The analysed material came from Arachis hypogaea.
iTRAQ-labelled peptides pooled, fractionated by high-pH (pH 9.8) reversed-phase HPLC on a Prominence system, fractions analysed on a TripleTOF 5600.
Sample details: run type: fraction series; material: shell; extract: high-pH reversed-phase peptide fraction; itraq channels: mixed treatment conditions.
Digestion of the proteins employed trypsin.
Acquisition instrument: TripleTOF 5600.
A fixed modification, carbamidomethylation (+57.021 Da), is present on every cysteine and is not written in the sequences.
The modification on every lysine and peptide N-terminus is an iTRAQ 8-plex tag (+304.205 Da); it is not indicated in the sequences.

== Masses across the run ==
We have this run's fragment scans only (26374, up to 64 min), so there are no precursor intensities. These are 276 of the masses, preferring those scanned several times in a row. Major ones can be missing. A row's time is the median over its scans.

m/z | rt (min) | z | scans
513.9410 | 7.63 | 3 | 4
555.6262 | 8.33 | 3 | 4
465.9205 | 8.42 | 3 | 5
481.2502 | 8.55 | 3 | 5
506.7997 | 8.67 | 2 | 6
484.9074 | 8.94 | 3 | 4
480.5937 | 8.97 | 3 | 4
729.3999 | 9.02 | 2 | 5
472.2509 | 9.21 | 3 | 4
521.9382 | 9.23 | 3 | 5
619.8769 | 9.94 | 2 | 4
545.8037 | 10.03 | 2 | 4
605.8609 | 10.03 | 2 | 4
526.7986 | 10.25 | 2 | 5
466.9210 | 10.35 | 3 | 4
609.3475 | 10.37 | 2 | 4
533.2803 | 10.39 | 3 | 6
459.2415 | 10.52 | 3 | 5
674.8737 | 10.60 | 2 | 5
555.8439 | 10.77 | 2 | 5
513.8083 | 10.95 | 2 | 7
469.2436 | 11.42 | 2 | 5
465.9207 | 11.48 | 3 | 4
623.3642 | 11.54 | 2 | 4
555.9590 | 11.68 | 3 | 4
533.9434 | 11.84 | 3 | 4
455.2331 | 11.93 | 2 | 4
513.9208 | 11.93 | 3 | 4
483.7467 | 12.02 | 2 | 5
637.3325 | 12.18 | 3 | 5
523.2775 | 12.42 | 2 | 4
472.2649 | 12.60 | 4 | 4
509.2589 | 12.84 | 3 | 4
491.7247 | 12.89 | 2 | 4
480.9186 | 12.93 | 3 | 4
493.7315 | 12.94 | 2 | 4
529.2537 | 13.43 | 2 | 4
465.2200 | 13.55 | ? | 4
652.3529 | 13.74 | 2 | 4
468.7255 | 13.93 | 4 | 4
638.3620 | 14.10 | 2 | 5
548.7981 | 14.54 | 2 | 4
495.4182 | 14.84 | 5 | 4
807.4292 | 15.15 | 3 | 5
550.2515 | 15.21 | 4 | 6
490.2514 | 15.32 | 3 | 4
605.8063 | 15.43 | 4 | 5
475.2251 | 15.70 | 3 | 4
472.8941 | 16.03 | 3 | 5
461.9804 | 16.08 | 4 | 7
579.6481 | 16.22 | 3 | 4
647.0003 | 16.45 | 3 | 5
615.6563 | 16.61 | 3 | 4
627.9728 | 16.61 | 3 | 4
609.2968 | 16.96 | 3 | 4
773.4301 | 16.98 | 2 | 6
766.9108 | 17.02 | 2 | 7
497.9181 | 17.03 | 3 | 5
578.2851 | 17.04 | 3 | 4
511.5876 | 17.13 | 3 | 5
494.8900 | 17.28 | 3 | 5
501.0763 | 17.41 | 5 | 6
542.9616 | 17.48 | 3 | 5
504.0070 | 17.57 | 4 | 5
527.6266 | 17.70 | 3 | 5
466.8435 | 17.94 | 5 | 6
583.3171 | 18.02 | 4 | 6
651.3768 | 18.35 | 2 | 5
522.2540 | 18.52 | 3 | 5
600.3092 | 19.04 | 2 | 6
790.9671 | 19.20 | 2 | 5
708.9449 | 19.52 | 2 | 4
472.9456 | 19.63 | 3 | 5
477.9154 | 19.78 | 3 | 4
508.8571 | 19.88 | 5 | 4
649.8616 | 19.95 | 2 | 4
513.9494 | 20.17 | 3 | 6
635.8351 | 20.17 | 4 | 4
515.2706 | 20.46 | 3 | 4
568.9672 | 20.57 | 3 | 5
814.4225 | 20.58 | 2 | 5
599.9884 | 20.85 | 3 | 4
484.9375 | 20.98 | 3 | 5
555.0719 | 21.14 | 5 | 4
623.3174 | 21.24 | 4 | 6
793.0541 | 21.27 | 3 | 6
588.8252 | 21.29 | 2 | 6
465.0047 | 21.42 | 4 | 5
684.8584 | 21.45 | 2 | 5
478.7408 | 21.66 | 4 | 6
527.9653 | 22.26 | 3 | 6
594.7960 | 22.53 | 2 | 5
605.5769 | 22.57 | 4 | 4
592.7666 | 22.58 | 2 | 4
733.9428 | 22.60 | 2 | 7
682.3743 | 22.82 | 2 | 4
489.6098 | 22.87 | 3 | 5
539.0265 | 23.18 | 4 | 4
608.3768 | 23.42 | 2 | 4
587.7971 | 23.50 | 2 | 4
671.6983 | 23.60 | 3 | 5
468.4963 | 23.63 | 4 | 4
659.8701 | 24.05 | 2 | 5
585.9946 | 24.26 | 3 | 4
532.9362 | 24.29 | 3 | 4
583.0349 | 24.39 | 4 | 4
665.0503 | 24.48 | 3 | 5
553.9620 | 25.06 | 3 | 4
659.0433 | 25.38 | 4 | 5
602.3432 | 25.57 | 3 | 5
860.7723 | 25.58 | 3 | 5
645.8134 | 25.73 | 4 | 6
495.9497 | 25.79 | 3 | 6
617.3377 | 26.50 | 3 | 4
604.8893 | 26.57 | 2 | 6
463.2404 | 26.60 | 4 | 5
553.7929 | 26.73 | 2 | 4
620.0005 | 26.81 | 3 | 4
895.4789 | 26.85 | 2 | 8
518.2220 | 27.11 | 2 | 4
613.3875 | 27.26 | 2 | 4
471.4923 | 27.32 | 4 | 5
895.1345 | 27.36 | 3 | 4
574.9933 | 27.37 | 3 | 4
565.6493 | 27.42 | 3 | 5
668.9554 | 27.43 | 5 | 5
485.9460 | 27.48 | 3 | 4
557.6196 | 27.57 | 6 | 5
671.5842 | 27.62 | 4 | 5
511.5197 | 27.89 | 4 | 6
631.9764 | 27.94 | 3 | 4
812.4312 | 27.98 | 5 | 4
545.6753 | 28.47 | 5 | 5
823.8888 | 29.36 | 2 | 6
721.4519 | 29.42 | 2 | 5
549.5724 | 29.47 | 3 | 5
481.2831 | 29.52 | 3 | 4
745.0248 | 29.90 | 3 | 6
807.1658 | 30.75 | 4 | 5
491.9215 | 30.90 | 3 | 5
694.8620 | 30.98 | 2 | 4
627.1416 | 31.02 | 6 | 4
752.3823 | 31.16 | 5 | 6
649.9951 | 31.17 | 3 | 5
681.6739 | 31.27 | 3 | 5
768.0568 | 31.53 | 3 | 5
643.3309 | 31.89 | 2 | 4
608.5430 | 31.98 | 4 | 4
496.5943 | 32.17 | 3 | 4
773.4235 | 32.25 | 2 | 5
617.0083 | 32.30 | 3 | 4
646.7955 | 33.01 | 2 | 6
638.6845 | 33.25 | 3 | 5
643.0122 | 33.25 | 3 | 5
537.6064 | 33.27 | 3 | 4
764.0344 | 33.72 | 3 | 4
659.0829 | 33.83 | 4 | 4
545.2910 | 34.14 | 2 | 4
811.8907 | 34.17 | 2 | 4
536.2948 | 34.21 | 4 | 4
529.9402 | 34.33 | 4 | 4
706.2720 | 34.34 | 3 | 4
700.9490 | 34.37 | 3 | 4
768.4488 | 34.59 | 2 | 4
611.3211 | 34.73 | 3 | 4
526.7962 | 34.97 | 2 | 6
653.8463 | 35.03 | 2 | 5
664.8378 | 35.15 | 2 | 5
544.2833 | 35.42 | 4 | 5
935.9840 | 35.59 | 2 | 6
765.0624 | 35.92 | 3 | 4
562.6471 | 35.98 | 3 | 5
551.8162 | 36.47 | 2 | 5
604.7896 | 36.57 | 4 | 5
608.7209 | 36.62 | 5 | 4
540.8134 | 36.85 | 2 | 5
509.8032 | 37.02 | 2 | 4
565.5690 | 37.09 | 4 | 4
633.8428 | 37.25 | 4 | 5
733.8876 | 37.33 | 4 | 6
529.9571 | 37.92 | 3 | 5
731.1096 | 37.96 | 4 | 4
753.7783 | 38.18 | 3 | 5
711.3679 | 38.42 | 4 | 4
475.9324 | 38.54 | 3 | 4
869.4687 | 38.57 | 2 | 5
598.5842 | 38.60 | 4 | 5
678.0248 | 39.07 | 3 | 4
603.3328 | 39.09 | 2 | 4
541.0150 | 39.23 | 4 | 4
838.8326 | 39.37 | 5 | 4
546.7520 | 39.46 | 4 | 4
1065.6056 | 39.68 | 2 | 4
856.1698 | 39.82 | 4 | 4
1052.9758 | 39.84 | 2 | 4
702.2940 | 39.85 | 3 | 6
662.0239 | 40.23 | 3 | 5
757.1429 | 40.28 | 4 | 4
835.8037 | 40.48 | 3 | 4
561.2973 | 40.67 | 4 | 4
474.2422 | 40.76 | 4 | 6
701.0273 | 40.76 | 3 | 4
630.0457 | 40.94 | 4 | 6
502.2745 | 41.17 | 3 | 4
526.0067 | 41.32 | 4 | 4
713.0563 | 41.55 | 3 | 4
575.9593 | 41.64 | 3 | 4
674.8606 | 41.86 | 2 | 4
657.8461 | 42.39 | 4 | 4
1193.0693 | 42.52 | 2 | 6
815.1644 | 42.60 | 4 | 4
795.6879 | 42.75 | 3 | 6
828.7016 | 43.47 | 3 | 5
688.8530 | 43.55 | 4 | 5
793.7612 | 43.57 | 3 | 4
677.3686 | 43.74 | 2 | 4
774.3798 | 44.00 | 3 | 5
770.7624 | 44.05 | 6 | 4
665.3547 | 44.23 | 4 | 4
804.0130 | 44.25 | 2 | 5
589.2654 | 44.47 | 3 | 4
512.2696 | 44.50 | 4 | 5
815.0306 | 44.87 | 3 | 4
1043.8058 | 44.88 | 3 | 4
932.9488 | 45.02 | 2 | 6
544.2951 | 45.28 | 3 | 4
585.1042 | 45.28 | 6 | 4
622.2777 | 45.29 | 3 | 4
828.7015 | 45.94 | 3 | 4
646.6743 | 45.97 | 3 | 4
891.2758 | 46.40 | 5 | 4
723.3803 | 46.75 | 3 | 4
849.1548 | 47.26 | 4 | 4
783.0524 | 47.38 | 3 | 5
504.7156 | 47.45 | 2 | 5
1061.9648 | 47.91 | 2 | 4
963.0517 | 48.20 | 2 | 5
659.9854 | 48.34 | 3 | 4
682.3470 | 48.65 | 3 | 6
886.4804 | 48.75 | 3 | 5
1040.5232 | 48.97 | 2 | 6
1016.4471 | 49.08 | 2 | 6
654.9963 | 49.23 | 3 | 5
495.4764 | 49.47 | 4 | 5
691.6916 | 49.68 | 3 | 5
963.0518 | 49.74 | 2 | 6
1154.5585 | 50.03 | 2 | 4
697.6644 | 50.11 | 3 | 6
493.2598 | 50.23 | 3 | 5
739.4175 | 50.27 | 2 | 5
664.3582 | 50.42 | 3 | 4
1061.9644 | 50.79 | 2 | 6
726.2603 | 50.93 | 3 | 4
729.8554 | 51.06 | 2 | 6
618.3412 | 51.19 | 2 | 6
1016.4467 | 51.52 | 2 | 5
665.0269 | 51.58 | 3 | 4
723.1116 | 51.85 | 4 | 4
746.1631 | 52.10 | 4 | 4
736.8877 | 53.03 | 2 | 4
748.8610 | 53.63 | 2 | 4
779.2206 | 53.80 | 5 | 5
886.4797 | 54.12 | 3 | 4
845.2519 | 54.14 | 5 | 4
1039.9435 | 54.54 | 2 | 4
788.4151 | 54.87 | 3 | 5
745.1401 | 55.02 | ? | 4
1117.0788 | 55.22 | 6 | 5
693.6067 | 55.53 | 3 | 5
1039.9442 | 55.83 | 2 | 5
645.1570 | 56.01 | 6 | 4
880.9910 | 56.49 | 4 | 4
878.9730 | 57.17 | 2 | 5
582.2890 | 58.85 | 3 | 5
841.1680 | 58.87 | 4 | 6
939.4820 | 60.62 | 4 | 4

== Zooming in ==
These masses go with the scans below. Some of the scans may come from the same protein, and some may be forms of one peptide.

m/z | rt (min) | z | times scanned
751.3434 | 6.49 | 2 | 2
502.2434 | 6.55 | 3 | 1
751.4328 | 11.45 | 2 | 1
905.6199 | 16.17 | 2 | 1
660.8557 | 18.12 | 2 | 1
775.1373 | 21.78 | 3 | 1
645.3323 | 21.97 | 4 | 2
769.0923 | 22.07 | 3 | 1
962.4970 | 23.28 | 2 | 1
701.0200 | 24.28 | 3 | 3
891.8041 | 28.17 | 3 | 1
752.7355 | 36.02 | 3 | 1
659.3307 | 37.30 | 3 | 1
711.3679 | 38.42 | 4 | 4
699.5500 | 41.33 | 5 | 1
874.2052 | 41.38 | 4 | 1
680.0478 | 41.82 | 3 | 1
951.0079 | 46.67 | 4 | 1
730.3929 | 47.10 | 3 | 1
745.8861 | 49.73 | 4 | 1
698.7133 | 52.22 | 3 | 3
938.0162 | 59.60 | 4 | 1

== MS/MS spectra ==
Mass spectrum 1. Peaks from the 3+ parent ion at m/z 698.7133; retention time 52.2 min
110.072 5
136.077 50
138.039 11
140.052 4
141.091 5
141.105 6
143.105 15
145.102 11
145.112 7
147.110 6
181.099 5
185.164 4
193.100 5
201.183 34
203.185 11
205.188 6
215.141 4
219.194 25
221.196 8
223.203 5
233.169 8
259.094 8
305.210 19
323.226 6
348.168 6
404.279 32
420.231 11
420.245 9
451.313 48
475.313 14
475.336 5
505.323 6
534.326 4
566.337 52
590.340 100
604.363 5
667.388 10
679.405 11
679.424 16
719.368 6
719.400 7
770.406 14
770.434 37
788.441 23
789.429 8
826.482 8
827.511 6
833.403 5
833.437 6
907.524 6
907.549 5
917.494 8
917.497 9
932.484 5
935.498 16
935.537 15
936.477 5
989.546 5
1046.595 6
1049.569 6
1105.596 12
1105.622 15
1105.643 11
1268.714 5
Proposed sequence: VADPTFIGYFIDK
Estimated probability: 99%
Could also be: none in contention
Fragment assignments:
  136.077 immonium Y
  305.210 whole tag
  404.279 b1
  451.313 y1
  475.313 b2
  566.337 y2
  590.340 b3
  679.424 y3
  770.434 b5-H2O
  788.441 b5
  826.482 y4
  917.497 b6-H2O
  935.498 b6
  989.546 y5
  1046.595 y6
  1105.622 b8

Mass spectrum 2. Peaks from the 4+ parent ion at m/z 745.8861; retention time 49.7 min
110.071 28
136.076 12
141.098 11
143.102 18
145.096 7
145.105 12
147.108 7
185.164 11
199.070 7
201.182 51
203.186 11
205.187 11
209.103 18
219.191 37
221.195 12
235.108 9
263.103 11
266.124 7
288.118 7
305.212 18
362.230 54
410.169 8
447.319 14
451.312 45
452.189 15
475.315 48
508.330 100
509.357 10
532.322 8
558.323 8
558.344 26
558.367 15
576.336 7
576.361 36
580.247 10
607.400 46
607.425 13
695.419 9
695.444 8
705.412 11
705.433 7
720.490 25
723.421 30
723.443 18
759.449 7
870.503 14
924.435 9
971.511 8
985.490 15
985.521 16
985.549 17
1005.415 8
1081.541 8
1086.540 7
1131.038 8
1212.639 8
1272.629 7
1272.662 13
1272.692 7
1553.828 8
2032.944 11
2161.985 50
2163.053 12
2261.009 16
Proposed sequence: GITFFDTADFYGAHANEVLVGK
Estimated probability: 99%
Could also be: none in contention
Fragment assignments:
  110.071 immonium H
  136.076 immonium Y
  209.103 int(AH)
  266.124 int(GAH)
  288.118 int(DTA)
  305.212 whole tag
  362.230 b1
  410.169 int(FFD)
  447.319 a2
  451.312 y1
  475.315 b2
  508.330 y2
  558.344 b3-H2O
  576.361 b3
  607.400 y3
  705.433 b4-H2O
  720.490 y4
  723.443 b4
  870.503 b5
  924.435 b14^2
  985.521 b6
  1131.038 b18^2
  1272.629 b9
  2032.944 b16
  2161.985 b17

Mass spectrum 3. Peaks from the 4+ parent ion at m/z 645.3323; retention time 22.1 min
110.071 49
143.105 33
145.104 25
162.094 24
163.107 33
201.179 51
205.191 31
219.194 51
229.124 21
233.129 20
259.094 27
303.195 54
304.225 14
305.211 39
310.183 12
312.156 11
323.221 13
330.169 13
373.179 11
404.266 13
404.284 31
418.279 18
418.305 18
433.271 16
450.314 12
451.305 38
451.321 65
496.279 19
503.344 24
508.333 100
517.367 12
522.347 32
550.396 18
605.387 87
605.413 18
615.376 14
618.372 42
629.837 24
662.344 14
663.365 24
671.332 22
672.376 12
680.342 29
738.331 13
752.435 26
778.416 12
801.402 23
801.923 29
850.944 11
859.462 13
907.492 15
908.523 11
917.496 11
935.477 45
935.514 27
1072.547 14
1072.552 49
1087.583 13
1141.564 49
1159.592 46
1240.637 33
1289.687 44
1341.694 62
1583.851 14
Proposed sequence: VVDTSEHSVTIEVTGDPGK
Estimated probability: 99%
Could also be: none in contention
Fragment assignments:
  110.071 immonium H
  303.195 y3^2
  305.211 whole tag
  404.284 b1
  451.321 y1
  503.344 b2
  508.333 y2
  605.387 y3
  618.372 b3
  629.837 b9^2
  680.342 b10^2
  801.402 b12^2
  850.944 b13^2
  907.492 a6
  917.496 b6-H2O
  935.514 b6
  1072.552 b7
  1141.564 b8-H2O
  1159.592 b8
  1240.637 b9-H2O
  1289.687 p^2
  1341.694 b10-H2O
  1583.851 b12-H2O

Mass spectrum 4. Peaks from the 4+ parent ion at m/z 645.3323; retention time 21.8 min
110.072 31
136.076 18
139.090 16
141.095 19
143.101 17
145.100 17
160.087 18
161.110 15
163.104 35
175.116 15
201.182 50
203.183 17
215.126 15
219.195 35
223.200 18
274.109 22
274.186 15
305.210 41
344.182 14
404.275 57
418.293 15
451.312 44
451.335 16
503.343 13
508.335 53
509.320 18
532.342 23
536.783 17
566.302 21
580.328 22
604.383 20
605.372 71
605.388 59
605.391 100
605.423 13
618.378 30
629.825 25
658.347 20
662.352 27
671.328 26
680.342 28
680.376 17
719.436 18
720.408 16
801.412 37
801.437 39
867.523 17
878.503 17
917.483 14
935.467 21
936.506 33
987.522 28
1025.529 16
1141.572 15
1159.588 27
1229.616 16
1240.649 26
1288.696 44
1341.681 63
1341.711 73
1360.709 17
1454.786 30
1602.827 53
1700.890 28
The same precursor as scan 3 and at about the same time. Shared peaks include that scan's b3, b8, b9^2, b10^2, b12^2, y1, y2 and y3.
Proposed sequence: VVDTSEHSVTIEVTGDPGK
Estimated probability: 99%
Could also be: none in contention
Fragment assignments:
  110.072 immonium H
  305.210 whole tag
  344.182 int(TIE)
  404.275 b1
  451.312 y1
  503.343 b2
  508.335 y2
  536.783 b7^2
  605.391 y3
  618.378 b3
  629.825 b9^2
  680.342 b10^2
  719.436 b4
  720.408 y4
  801.412 b12^2
  878.503 y6
  917.483 b6-H2O
  1141.572 b8-H2O
  1159.588 b8
  1240.649 b9-H2O
  1341.681 b10-H2O
  1454.786 b11-H2O
  1700.890 b13

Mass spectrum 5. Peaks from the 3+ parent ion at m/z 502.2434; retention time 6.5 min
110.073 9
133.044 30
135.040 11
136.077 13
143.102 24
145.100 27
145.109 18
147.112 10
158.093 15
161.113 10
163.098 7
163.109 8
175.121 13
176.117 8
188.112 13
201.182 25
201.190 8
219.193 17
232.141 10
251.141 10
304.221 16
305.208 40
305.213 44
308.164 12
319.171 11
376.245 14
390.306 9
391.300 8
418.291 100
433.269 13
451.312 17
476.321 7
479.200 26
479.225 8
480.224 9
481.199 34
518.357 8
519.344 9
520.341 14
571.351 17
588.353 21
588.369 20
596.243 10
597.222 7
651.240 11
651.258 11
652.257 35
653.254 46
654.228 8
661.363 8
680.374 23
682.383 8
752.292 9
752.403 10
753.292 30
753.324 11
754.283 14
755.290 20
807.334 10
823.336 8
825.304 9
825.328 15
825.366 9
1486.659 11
Proposed sequence: LTCATGDCSGR as its M+3 isotope
Estimated probability: 99%
Could also be: none in contention
Fragment assignments:
  133.044 immonium C(cam)
  158.093 y1-NH3
  175.121 y1
  232.141 y2
  305.213 whole tag
  319.171 y3
  390.306 a1
  418.291 b1
  479.200 y4
  519.344 b2
  651.258 y6
  652.257 y6 M+1
  653.254 y6 M+2
  661.363 b3-H2O
  752.292 y7
  753.292 y7 M+1
  823.336 y8

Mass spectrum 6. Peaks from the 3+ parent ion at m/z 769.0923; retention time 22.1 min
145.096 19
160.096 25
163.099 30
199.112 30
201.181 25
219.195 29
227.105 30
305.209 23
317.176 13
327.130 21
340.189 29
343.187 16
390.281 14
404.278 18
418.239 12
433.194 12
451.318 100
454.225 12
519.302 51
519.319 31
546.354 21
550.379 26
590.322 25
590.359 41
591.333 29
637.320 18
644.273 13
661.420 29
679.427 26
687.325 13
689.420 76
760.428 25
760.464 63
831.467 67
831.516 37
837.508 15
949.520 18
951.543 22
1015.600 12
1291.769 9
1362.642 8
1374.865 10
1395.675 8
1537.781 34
Proposed sequence: VDAVAAPSPEINSAEVK
Estimated probability: 99%
Could also be: none in contention
Fragment assignments:
  340.189 int(PEI)
  404.278 b1
  451.318 y1
  519.302 b2
  550.379 y2
  661.420 y3-H2O
  679.427 y3
  689.420 b4
  760.464 b5
  837.508 y5
  951.543 y6

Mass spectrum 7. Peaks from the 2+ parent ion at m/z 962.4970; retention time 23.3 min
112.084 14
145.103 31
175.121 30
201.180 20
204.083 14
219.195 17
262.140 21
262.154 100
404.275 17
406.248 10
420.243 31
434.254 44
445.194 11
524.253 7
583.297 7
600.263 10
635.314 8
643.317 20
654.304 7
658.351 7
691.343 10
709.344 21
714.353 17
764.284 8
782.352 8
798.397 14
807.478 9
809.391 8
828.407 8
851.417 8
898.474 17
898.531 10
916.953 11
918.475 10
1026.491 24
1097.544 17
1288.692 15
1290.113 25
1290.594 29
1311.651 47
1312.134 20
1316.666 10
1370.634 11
Proposed sequence: DGGTYIDAIAPGGAADR
Estimated probability: 90%
Could also be: none in contention
Fragment assignments:
  175.121 y1
  420.243 b1
  643.317 y7
  714.353 y8
  798.397 b5
  898.474 y10
  1026.491 b7
  1097.544 b8

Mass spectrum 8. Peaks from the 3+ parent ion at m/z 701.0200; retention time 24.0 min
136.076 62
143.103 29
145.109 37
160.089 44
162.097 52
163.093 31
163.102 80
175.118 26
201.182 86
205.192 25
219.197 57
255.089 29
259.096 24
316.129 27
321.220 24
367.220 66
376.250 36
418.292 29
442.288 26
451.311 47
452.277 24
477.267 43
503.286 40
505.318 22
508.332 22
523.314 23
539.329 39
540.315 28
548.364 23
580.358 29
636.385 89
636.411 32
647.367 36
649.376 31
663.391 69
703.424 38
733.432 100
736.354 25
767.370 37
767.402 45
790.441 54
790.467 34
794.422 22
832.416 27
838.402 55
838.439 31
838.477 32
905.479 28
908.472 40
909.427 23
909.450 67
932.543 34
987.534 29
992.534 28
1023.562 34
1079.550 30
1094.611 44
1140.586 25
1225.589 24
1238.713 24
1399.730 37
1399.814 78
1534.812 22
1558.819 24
Proposed sequence: FAEDAALSSN(deam)GPPPPAVR
Estimated probability: 98%
Could also be: none in contention
Fragment assignments:
  175.118 y1
  367.220 y7^2
  452.277 b1
  523.314 b2
  539.329 y5
  636.385 y6
  733.432 y7
  767.402 b4
  790.467 y8
  838.439 b5
  905.479 y9
  909.450 b6
  992.534 y10
  1079.550 y11

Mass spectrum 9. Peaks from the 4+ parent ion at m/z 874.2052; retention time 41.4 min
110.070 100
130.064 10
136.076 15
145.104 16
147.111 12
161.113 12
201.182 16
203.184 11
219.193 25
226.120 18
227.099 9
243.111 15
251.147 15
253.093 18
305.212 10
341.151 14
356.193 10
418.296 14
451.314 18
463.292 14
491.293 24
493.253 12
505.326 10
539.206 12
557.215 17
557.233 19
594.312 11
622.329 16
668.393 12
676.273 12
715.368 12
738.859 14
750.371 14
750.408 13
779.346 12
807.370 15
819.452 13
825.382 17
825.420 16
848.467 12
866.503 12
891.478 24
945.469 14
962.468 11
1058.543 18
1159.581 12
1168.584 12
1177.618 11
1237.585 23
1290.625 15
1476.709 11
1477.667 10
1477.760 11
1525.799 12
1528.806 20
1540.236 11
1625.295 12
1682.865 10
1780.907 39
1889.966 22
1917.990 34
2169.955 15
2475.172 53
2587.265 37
Proposed sequence: WMQPDRPTLVHDHPQDTDLHLNQLGLL
Estimated probability: 90%
Could also be: none in contention
Fragment assignments:
  110.070 immonium H
  305.212 whole tag
  356.193 int(LNQ)
  463.292 a1
  491.293 b1
  493.253 int(HLNQ)
  557.215 int(PQDTD)
  594.312 b12^3
  622.329 b2
  715.368 b9^2
  962.468 b5
  1237.585 b18^2
  1528.806 b10
  1540.236 b23^2
  1625.295 b25^2
  1780.907 b12
  1889.966 a13
  1917.990 b13
  2587.265 b19

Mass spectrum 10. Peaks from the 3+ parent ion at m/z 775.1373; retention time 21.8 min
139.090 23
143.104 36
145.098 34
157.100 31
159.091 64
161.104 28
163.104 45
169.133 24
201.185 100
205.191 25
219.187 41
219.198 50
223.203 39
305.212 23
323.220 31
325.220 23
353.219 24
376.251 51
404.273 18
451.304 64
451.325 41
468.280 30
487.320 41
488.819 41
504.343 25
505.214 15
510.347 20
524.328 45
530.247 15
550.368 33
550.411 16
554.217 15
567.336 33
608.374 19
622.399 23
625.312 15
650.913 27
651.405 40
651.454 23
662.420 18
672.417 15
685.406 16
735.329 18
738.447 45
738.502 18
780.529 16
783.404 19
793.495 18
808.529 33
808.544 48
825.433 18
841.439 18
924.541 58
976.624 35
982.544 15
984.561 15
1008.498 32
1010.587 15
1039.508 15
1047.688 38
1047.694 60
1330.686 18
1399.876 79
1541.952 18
Proposed sequence: AKPAAPVGVWSTVK
Estimated probability: 99%
Could also be: none in contention
Fragment assignments:
  159.091 immonium W
  305.212 whole tag
  353.219 int(PVGV)
  376.251 b1
  451.325 y1
  488.819 b4^2
  622.399 b7^2
  650.913 b8^2
  793.495 b10^2
  808.544 b2
  924.541 y5
  976.624 b4
  1047.688 b5
  1399.876 b9

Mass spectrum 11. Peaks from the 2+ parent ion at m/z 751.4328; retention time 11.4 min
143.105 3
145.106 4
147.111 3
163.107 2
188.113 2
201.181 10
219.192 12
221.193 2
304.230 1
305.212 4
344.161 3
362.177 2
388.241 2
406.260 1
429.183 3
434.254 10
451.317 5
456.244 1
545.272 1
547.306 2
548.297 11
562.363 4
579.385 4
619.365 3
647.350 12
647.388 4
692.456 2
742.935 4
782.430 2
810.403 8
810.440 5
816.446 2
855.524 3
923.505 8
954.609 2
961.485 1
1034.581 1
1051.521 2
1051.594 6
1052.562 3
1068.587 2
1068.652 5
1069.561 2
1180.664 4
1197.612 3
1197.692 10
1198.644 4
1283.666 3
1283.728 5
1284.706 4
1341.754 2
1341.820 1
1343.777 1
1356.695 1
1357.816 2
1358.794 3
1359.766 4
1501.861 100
Proposed sequence: ENVYIQK
Estimated probability: 98%
Could also be: none in contention
Fragment assignments:
  305.212 whole tag
  406.260 a1
  434.254 b1
  451.317 y1
  548.297 b2
  579.385 y2
  619.365 a3
  692.456 y3
  742.935 p-NH3^2
  782.430 a4
  810.440 b4
  855.524 y4
  923.505 b5
  954.609 y5
  1051.594 y6-NH3
  1068.652 y6

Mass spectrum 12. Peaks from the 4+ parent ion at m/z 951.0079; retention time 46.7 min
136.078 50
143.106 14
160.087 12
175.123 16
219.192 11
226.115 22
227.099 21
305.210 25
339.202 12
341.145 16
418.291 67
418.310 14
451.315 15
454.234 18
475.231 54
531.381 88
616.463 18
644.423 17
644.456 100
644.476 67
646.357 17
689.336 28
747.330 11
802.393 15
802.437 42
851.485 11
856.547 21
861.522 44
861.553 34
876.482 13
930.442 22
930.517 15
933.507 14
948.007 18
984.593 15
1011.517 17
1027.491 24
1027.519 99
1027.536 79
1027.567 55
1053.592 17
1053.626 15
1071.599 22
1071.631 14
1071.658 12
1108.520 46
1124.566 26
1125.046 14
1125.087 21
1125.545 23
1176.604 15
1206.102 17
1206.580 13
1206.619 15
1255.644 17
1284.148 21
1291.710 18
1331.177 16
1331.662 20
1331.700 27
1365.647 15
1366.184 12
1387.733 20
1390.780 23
Proposed sequence: ILLPDQSYGVYPEPRPLDSSEIPQIVDHYR
Estimated probability: 99%
Could also be: none in contention
Fragment assignments:
  136.078 immonium Y
  305.210 whole tag
  339.202 int(IPQ)
  341.145 int(PDQ)
  418.291 b1
  531.381 b2
  616.463 a3
  644.456 b3
  689.336 y5
  802.437 y6
  856.547 b5
  984.593 b6
  1011.517 y17^2
  1027.536 y8
  1053.626 b7-H2O
  1071.631 b7
  1124.566 y19^2
  1206.102 y20^2
  1255.644 y21^2
  1284.148 y22^2
  1291.710 b9
  1331.177 b21^2
  1387.733 b22^2
  1390.780 b10

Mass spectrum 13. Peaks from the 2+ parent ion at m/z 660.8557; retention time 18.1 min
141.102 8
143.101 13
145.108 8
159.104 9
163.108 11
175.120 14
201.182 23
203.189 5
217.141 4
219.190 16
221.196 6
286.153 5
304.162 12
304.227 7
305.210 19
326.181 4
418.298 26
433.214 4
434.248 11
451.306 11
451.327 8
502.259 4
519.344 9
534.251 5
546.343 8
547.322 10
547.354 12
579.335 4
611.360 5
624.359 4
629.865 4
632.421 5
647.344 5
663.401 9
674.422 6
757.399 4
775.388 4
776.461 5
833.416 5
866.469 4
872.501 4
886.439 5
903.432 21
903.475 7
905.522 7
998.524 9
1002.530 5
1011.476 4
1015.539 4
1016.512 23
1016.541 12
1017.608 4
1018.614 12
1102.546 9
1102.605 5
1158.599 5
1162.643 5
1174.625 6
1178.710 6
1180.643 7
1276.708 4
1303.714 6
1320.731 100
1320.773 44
Proposed sequence: IQQLTEER
Estimated probability: 85%
Could also be: none in contention
Fragment assignments:
  175.120 y1
  286.153 y2-H2O
  304.162 y2
  418.298 b1
  534.251 y4
  647.344 y5
  674.422 b3
  775.388 y6
  886.439 y7-NH3
  1017.608 b6

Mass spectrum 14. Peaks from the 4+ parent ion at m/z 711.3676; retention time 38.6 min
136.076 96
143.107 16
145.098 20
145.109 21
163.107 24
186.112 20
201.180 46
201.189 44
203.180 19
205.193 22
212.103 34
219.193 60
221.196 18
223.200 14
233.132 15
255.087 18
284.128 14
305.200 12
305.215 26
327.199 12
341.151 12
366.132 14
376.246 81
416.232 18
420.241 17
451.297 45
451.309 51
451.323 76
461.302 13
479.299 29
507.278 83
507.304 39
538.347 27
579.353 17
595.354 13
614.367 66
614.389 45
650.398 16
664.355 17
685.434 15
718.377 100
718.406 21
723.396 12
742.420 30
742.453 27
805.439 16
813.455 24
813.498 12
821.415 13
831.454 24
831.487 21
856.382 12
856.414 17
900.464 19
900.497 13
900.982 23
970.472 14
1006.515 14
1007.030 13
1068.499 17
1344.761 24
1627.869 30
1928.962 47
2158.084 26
Proposed sequence: AMPNILMLRPADGN(deam)ETAGAYK
Estimated probability: 90%
Could also be: none in contention
Fragment assignments:
  136.076 immonium Y
  376.246 b1
  451.323 y1
  479.299 a2
  507.278 b2
  614.389 y2
  718.377 b4
  742.420 y4
  805.439 b12-H2O^2
  813.455 b5-H2O
  831.454 b5
  900.464 b14^2
  1006.515 y16^2
  1344.761 b9
  1627.869 b12
  1928.962 b15
  2158.084 b18

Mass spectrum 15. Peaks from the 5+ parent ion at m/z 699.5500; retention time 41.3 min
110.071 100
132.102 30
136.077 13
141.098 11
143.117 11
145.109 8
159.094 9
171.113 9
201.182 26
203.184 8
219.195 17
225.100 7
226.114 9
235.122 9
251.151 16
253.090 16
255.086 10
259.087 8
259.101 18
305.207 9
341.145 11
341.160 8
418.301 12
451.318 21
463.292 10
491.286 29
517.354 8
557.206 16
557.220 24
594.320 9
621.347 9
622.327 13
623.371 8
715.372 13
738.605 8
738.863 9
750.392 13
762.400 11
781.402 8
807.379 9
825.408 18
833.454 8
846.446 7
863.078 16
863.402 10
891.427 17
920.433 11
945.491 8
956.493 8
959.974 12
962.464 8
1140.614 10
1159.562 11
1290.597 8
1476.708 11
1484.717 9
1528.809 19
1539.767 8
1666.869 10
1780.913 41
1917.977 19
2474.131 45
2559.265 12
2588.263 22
Same neutral mass as scan 9, in a different charge state and at about the same time. The peaks in common include scan 9's b1, b2, b5, b9^2, b10, b12, b12^3 and b13.
Proposed sequence: WMQPDRPTLVHDHPQDTDLHLNQLGLL
Estimated probability: 90%
Could also be: none in contention
Fragment assignments:
  110.071 immonium H
  132.102 y1
  159.094 immonium W
  341.145 int(QPD)
  463.292 a1
  491.286 b1
  557.220 int(PQDTD)
  594.320 b12^3
  622.327 b2
  715.372 b9^2
  750.392 b3
  825.408 b18^3
  833.454 b11^2
  863.078 b19^3
  962.464 b5
  1528.809 b10
  1780.913 b12
  1917.977 b13

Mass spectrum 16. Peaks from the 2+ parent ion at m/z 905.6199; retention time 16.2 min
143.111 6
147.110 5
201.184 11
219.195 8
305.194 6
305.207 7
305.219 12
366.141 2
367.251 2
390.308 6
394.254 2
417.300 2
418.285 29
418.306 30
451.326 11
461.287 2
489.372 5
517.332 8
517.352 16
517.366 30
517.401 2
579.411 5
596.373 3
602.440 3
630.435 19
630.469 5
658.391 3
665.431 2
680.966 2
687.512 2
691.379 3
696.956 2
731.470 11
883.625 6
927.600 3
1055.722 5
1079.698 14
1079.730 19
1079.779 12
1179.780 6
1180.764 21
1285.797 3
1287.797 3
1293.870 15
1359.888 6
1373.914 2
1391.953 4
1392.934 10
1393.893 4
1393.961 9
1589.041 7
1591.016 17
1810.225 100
Proposed sequence: LVITPVKK
Estimated probability: 98%
Could also be: none in contention
Fragment assignments:
  390.308 a1
  451.326 y1
  489.372 a2
  517.366 b2
  883.625 y2
  927.600 b6
  1079.730 y4
  1180.764 y5
  1293.870 y6
  1392.934 y7
  1810.225 p

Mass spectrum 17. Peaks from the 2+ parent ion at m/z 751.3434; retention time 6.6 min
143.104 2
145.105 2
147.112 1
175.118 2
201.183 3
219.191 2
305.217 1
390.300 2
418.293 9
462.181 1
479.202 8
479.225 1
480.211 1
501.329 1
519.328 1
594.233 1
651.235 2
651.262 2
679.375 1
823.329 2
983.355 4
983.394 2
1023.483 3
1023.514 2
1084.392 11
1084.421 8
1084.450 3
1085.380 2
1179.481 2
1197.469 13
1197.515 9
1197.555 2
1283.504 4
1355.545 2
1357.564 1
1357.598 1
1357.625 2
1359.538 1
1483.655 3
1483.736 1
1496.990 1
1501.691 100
Proposed sequence: LTCATGDCSGR
Estimated probability: 99%
Could also be: none in contention
Fragment assignments:
  175.118 y1
  390.300 a1
  418.293 b1
  462.181 y4-NH3
  479.202 y4
  501.329 b2-H2O
  594.233 y5
  651.262 y6
  679.375 b3
  823.329 y8
  983.355 y9
  1023.514 b7
  1084.421 y10

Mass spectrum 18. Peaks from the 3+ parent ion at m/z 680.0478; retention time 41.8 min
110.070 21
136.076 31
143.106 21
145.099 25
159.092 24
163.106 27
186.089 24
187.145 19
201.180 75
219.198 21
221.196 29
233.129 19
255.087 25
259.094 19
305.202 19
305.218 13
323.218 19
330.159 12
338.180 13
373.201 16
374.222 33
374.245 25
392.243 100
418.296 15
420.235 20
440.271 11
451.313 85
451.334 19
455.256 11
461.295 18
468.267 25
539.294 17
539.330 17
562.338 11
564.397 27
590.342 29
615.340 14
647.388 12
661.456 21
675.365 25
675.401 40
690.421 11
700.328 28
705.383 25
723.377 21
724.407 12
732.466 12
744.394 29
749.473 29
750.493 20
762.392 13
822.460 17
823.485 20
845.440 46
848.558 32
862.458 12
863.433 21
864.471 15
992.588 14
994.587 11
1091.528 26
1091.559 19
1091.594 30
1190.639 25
Proposed sequence: SPWSTIDVVGQIK
Estimated probability: 99%
Could also be: none in contention
Fragment assignments:
  159.092 immonium W
  392.243 b1
  451.313 y1
  461.295 a2
  564.397 y2
  647.388 a3
  675.365 b3
  700.328 int(PWSTID)
  732.466 y4-NH3
  744.394 b4-H2O
  749.473 y4
  762.392 b4
  845.440 b5-H2O
  848.558 y5
  863.433 b5
  1091.559 b7
  1190.639 b8

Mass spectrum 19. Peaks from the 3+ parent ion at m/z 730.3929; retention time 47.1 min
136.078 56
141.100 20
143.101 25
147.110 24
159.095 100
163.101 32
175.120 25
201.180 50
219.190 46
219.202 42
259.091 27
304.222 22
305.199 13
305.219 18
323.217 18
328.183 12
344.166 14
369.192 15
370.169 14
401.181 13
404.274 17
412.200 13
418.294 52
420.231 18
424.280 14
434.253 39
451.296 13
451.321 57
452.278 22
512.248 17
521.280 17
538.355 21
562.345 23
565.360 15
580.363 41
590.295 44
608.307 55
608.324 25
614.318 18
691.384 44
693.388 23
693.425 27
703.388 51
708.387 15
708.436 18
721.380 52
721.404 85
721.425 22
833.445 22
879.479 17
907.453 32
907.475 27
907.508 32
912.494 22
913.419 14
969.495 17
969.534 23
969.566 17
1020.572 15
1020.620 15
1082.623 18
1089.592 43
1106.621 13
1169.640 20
Proposed sequence: ESSIWLSLGGFQEK
Estimated probability: 99%
Could also be: none in contention
Fragment assignments:
  159.095 immonium W
  434.253 b1
  451.321 y1
  521.280 b2
  562.345 y2-H2O
  580.363 y2
  608.324 b3
  691.384 y3-NH3
  703.388 b4-H2O
  721.404 b4
  907.475 b5
  912.494 y5
  969.534 y6
  1020.572 b6
  1082.623 y7
  1089.592 b7-H2O
  1169.640 y8

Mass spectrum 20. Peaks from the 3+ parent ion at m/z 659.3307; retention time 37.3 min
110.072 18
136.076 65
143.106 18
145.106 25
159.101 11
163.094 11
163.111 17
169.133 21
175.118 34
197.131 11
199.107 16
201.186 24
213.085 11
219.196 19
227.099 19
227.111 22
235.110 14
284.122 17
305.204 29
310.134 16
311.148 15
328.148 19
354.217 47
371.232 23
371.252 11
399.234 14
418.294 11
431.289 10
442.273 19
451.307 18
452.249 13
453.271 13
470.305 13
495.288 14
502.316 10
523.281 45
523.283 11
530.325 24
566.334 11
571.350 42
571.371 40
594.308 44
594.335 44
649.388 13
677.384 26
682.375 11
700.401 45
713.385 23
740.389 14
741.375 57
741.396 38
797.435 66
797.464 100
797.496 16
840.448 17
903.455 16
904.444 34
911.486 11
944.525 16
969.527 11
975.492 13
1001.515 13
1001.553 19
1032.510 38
Proposed sequence: M(ox)AAFYAGFPETVPVR
Estimated probability: 99%
Could also be: none in contention
Fragment assignments:
  136.076 immonium Y
  175.118 y1
  328.148 int(PET)
  354.217 y3-NH3
  399.234 y7^2
  452.249 b1
  470.305 y4
  495.288 a2
  523.283 b2
  530.325 b3-CH4SO
  566.334 a3
  571.350 y5
  682.375 y6-H2O
  700.401 y6
  741.396 b4
  797.464 y7
  904.444 b5
  944.525 y8
  975.492 b6
  1001.553 y9
  1032.510 b7

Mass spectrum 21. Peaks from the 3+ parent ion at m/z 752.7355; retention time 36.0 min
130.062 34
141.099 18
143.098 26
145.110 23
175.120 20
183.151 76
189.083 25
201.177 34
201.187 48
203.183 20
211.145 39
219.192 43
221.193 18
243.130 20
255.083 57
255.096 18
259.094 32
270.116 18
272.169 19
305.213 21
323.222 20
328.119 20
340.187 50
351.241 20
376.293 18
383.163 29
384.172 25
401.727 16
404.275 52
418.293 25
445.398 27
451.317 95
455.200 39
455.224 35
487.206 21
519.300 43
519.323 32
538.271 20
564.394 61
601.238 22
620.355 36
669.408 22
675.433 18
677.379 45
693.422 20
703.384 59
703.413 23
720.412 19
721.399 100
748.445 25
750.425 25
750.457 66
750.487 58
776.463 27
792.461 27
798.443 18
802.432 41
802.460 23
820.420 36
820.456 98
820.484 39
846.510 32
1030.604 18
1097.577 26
Proposed sequence: VDTTVPIEDTMGELK
Estimated probability: 99%
Could also be: none in contention
Fragment assignments:
  305.213 whole tag
  340.187 int(PIE)
  376.293 a1
  404.275 b1
  451.317 y1
  519.300 b2
  564.394 y2
  620.355 b3
  675.433 y3-H2O
  703.384 b4-H2O
  721.399 b4
  750.457 y4
  802.460 b5-H2O
  820.484 b5
  1030.604 b7
  1097.577 y7

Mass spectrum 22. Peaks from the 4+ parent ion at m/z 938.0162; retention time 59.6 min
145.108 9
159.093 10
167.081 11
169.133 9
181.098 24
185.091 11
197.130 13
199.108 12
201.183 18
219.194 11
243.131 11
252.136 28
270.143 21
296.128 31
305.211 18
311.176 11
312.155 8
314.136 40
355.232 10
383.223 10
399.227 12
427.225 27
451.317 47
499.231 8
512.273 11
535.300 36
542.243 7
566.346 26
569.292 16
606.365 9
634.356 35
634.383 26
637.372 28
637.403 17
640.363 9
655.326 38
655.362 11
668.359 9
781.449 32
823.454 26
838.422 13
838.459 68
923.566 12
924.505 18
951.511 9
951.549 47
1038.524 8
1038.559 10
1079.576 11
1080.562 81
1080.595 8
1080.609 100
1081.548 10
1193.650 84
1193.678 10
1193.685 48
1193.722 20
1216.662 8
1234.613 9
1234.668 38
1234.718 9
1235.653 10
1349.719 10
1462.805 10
Proposed sequence: TEVFGLEIPTAIEGVPSEILDPVNTWADK
Estimated probability: 99%
Could also be: none in contention
Fragment assignments:
  159.093 immonium W
  252.136 int(PTA-H2O)
  270.143 int(PTA)
  305.211 whole tag
  312.155 int(DPV)
  314.136 int(PSE)
  399.227 int(IEGV)
  451.317 y1
  512.273 int(PTAIE)
  535.300 b2
  566.346 y2
  569.292 int(PTAIEG)
  606.365 a3
  634.383 b3
  637.372 y3
  655.326 int(PSEILD)
  781.449 b4
  823.454 y4
  838.459 b5
  924.505 y5
  951.549 b6
  1038.559 y6
  1080.595 b7
  1193.678 b8
  1216.662 y8-H2O
  1234.668 y8
  1349.719 y9
  1462.805 b11

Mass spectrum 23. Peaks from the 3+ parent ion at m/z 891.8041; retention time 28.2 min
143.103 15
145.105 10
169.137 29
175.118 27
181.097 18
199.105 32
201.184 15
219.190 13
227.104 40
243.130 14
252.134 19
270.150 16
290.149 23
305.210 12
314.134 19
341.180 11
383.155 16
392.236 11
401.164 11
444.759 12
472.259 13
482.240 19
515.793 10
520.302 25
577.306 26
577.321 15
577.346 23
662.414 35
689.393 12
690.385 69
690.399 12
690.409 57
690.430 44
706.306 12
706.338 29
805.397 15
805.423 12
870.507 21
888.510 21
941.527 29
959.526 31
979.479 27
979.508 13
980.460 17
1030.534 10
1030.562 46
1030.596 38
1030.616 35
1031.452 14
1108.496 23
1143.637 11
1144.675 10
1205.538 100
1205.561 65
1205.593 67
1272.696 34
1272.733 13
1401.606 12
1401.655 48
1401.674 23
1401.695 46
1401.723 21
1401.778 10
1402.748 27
Proposed sequence: SQGLPTAAIEPVPESSVSTVEDR
Estimated probability: 99%
Could also be: none in contention
Fragment assignments:
  175.118 y1
  290.149 y2
  305.210 whole tag
  314.134 int(PES)
  341.180 int(PTAA)
  401.164 int(PESS)
  520.302 b2
  577.321 b3
  662.414 a4
  690.409 b4
  706.338 y6
  805.397 y7
  870.507 b6-H2O
  888.510 b6
  941.527 b7-H2O
  979.479 y9
  1030.596 b8
  1108.496 y10
  1205.561 y11
  1272.696 b10
  1401.695 y13

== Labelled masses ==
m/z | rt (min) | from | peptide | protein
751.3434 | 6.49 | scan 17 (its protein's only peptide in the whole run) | LTCATGDCSGR | Osmotin-like protein (A0A445E480) (rests on one peptide)
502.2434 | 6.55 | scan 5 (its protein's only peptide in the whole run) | LTCATGDCSGR as its M+3 isotope | Osmotin-like protein (A0A445E480) (rests on one peptide)
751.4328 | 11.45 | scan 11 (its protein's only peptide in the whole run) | ENVYIQK | ATPase inhibitor (A0A445BEF3) (rests on one peptide)
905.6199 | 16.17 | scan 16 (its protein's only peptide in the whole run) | LVITPVKK | glycine--tRNA ligase (A0A445AMK7) (rests on one peptide)
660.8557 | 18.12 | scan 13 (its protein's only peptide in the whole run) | IQQLTEER | DUF4079 domain-containing protein (A0A445EHU3) (rests on one peptide)
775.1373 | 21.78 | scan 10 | AKPAAPVGVWSTVK | Mitochondrial dicarboxylate/tricarboxylate transporter DTC (A0A444XBQ4)
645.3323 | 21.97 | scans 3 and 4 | VVDTSEHSVTIEVTGDPGK | ACT domain-containing protein (A0A445DN93)
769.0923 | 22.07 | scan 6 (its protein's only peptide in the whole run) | VDAVAAPSPEINSAEVK | Rhodanese domain-containing protein (A0A445CPC8) (rests on one peptide)
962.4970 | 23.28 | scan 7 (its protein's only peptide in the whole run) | DGGTYIDAIAPGGAADR | PDZ domain-containing protein (A0A444ZX67) (rests on one peptide)
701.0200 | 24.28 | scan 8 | FAEDAALSSN(deam)GPPPPAVR | ACT domain-containing protein (A0A445DN93)
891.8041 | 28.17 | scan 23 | SQGLPTAAIEPVPESSVSTVEDR | UDP-N-acetylglucosamine diphosphorylase (A0A445DM35)
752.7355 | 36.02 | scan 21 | VDTTVPIEDTMGELK | NADP-dependent oxidoreductase domain-containing protein (A0A445CNX1)
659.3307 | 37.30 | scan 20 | M(ox)AAFYAGFPETVPVR | PKT
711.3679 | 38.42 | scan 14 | AMPNILMLRPADGN(deam)ETAGAYK | transketolase (A0A444XUY6)
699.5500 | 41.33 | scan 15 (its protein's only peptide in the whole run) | WMQPDRPTLVHDHPQDTDLHLNQLGLL | Fungal lipase-type domain-containing protein (A0A444YGN1) (rests on one peptide)
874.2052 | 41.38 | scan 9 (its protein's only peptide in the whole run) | WMQPDRPTLVHDHPQDTDLHLNQLGLL | Fungal lipase-type domain-containing protein (A0A444YGN1) (rests on one peptide)
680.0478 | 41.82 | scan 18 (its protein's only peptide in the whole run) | SPWSTIDVVGQIK | Peptidase S9 prolyl oligopeptidase catalytic domain-containing protein (A0A444WNL5) (rests on one peptide)
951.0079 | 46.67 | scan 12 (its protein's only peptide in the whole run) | ILLPDQSYGVYPEPRPLDSSEIPQIVDHYR | NADH:flavin oxidoreductase/NADH oxidase N-terminal domain-containing protein (A0A444WMX5) (rests on one peptide)
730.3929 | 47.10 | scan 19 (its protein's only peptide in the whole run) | ESSIWLSLGGFQEK | CN hydrolase domain-containing protein (A0A445BDU7) (rests on one peptide)
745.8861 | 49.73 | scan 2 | GITFFDTADFYGAHANEVLVGK | NADP-dependent oxidoreductase domain-containing protein (A0A445CNX1)
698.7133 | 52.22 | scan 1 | VADPTFIGYFIDK | UDP-N-acetylglucosamine diphosphorylase (A0A445DM35)
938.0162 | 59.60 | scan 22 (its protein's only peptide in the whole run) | TEVFGLEIPTAIEGVPSEILDPVNTWADK | phosphoenolpyruvate carboxykinase (ATP) (A0A445BU86) (rests on one peptide)

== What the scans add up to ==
- Scans 1 and 23: 2 peptides of UDP-N-acetylglucosamine diphosphorylase (Ahy_A03g010383, A0A445DM35). These scans cover residues 99-121 and 315-327 of its 531 residues.
- Scans 2 and 21: 2 peptides of NADP-dependent oxidoreductase domain-containing protein (Ahy_A06g027506, A0A445CNX1). These scans cover residues 1069-1090 and 1151-1165 of its 1361 residues.
- Scans 3, 4 and 8: 2 peptides of ACT domain-containing protein (Ahy_A03g010705, A0A445DN93). These scans cover residues 59-76 and 207-225 of its 502 residues.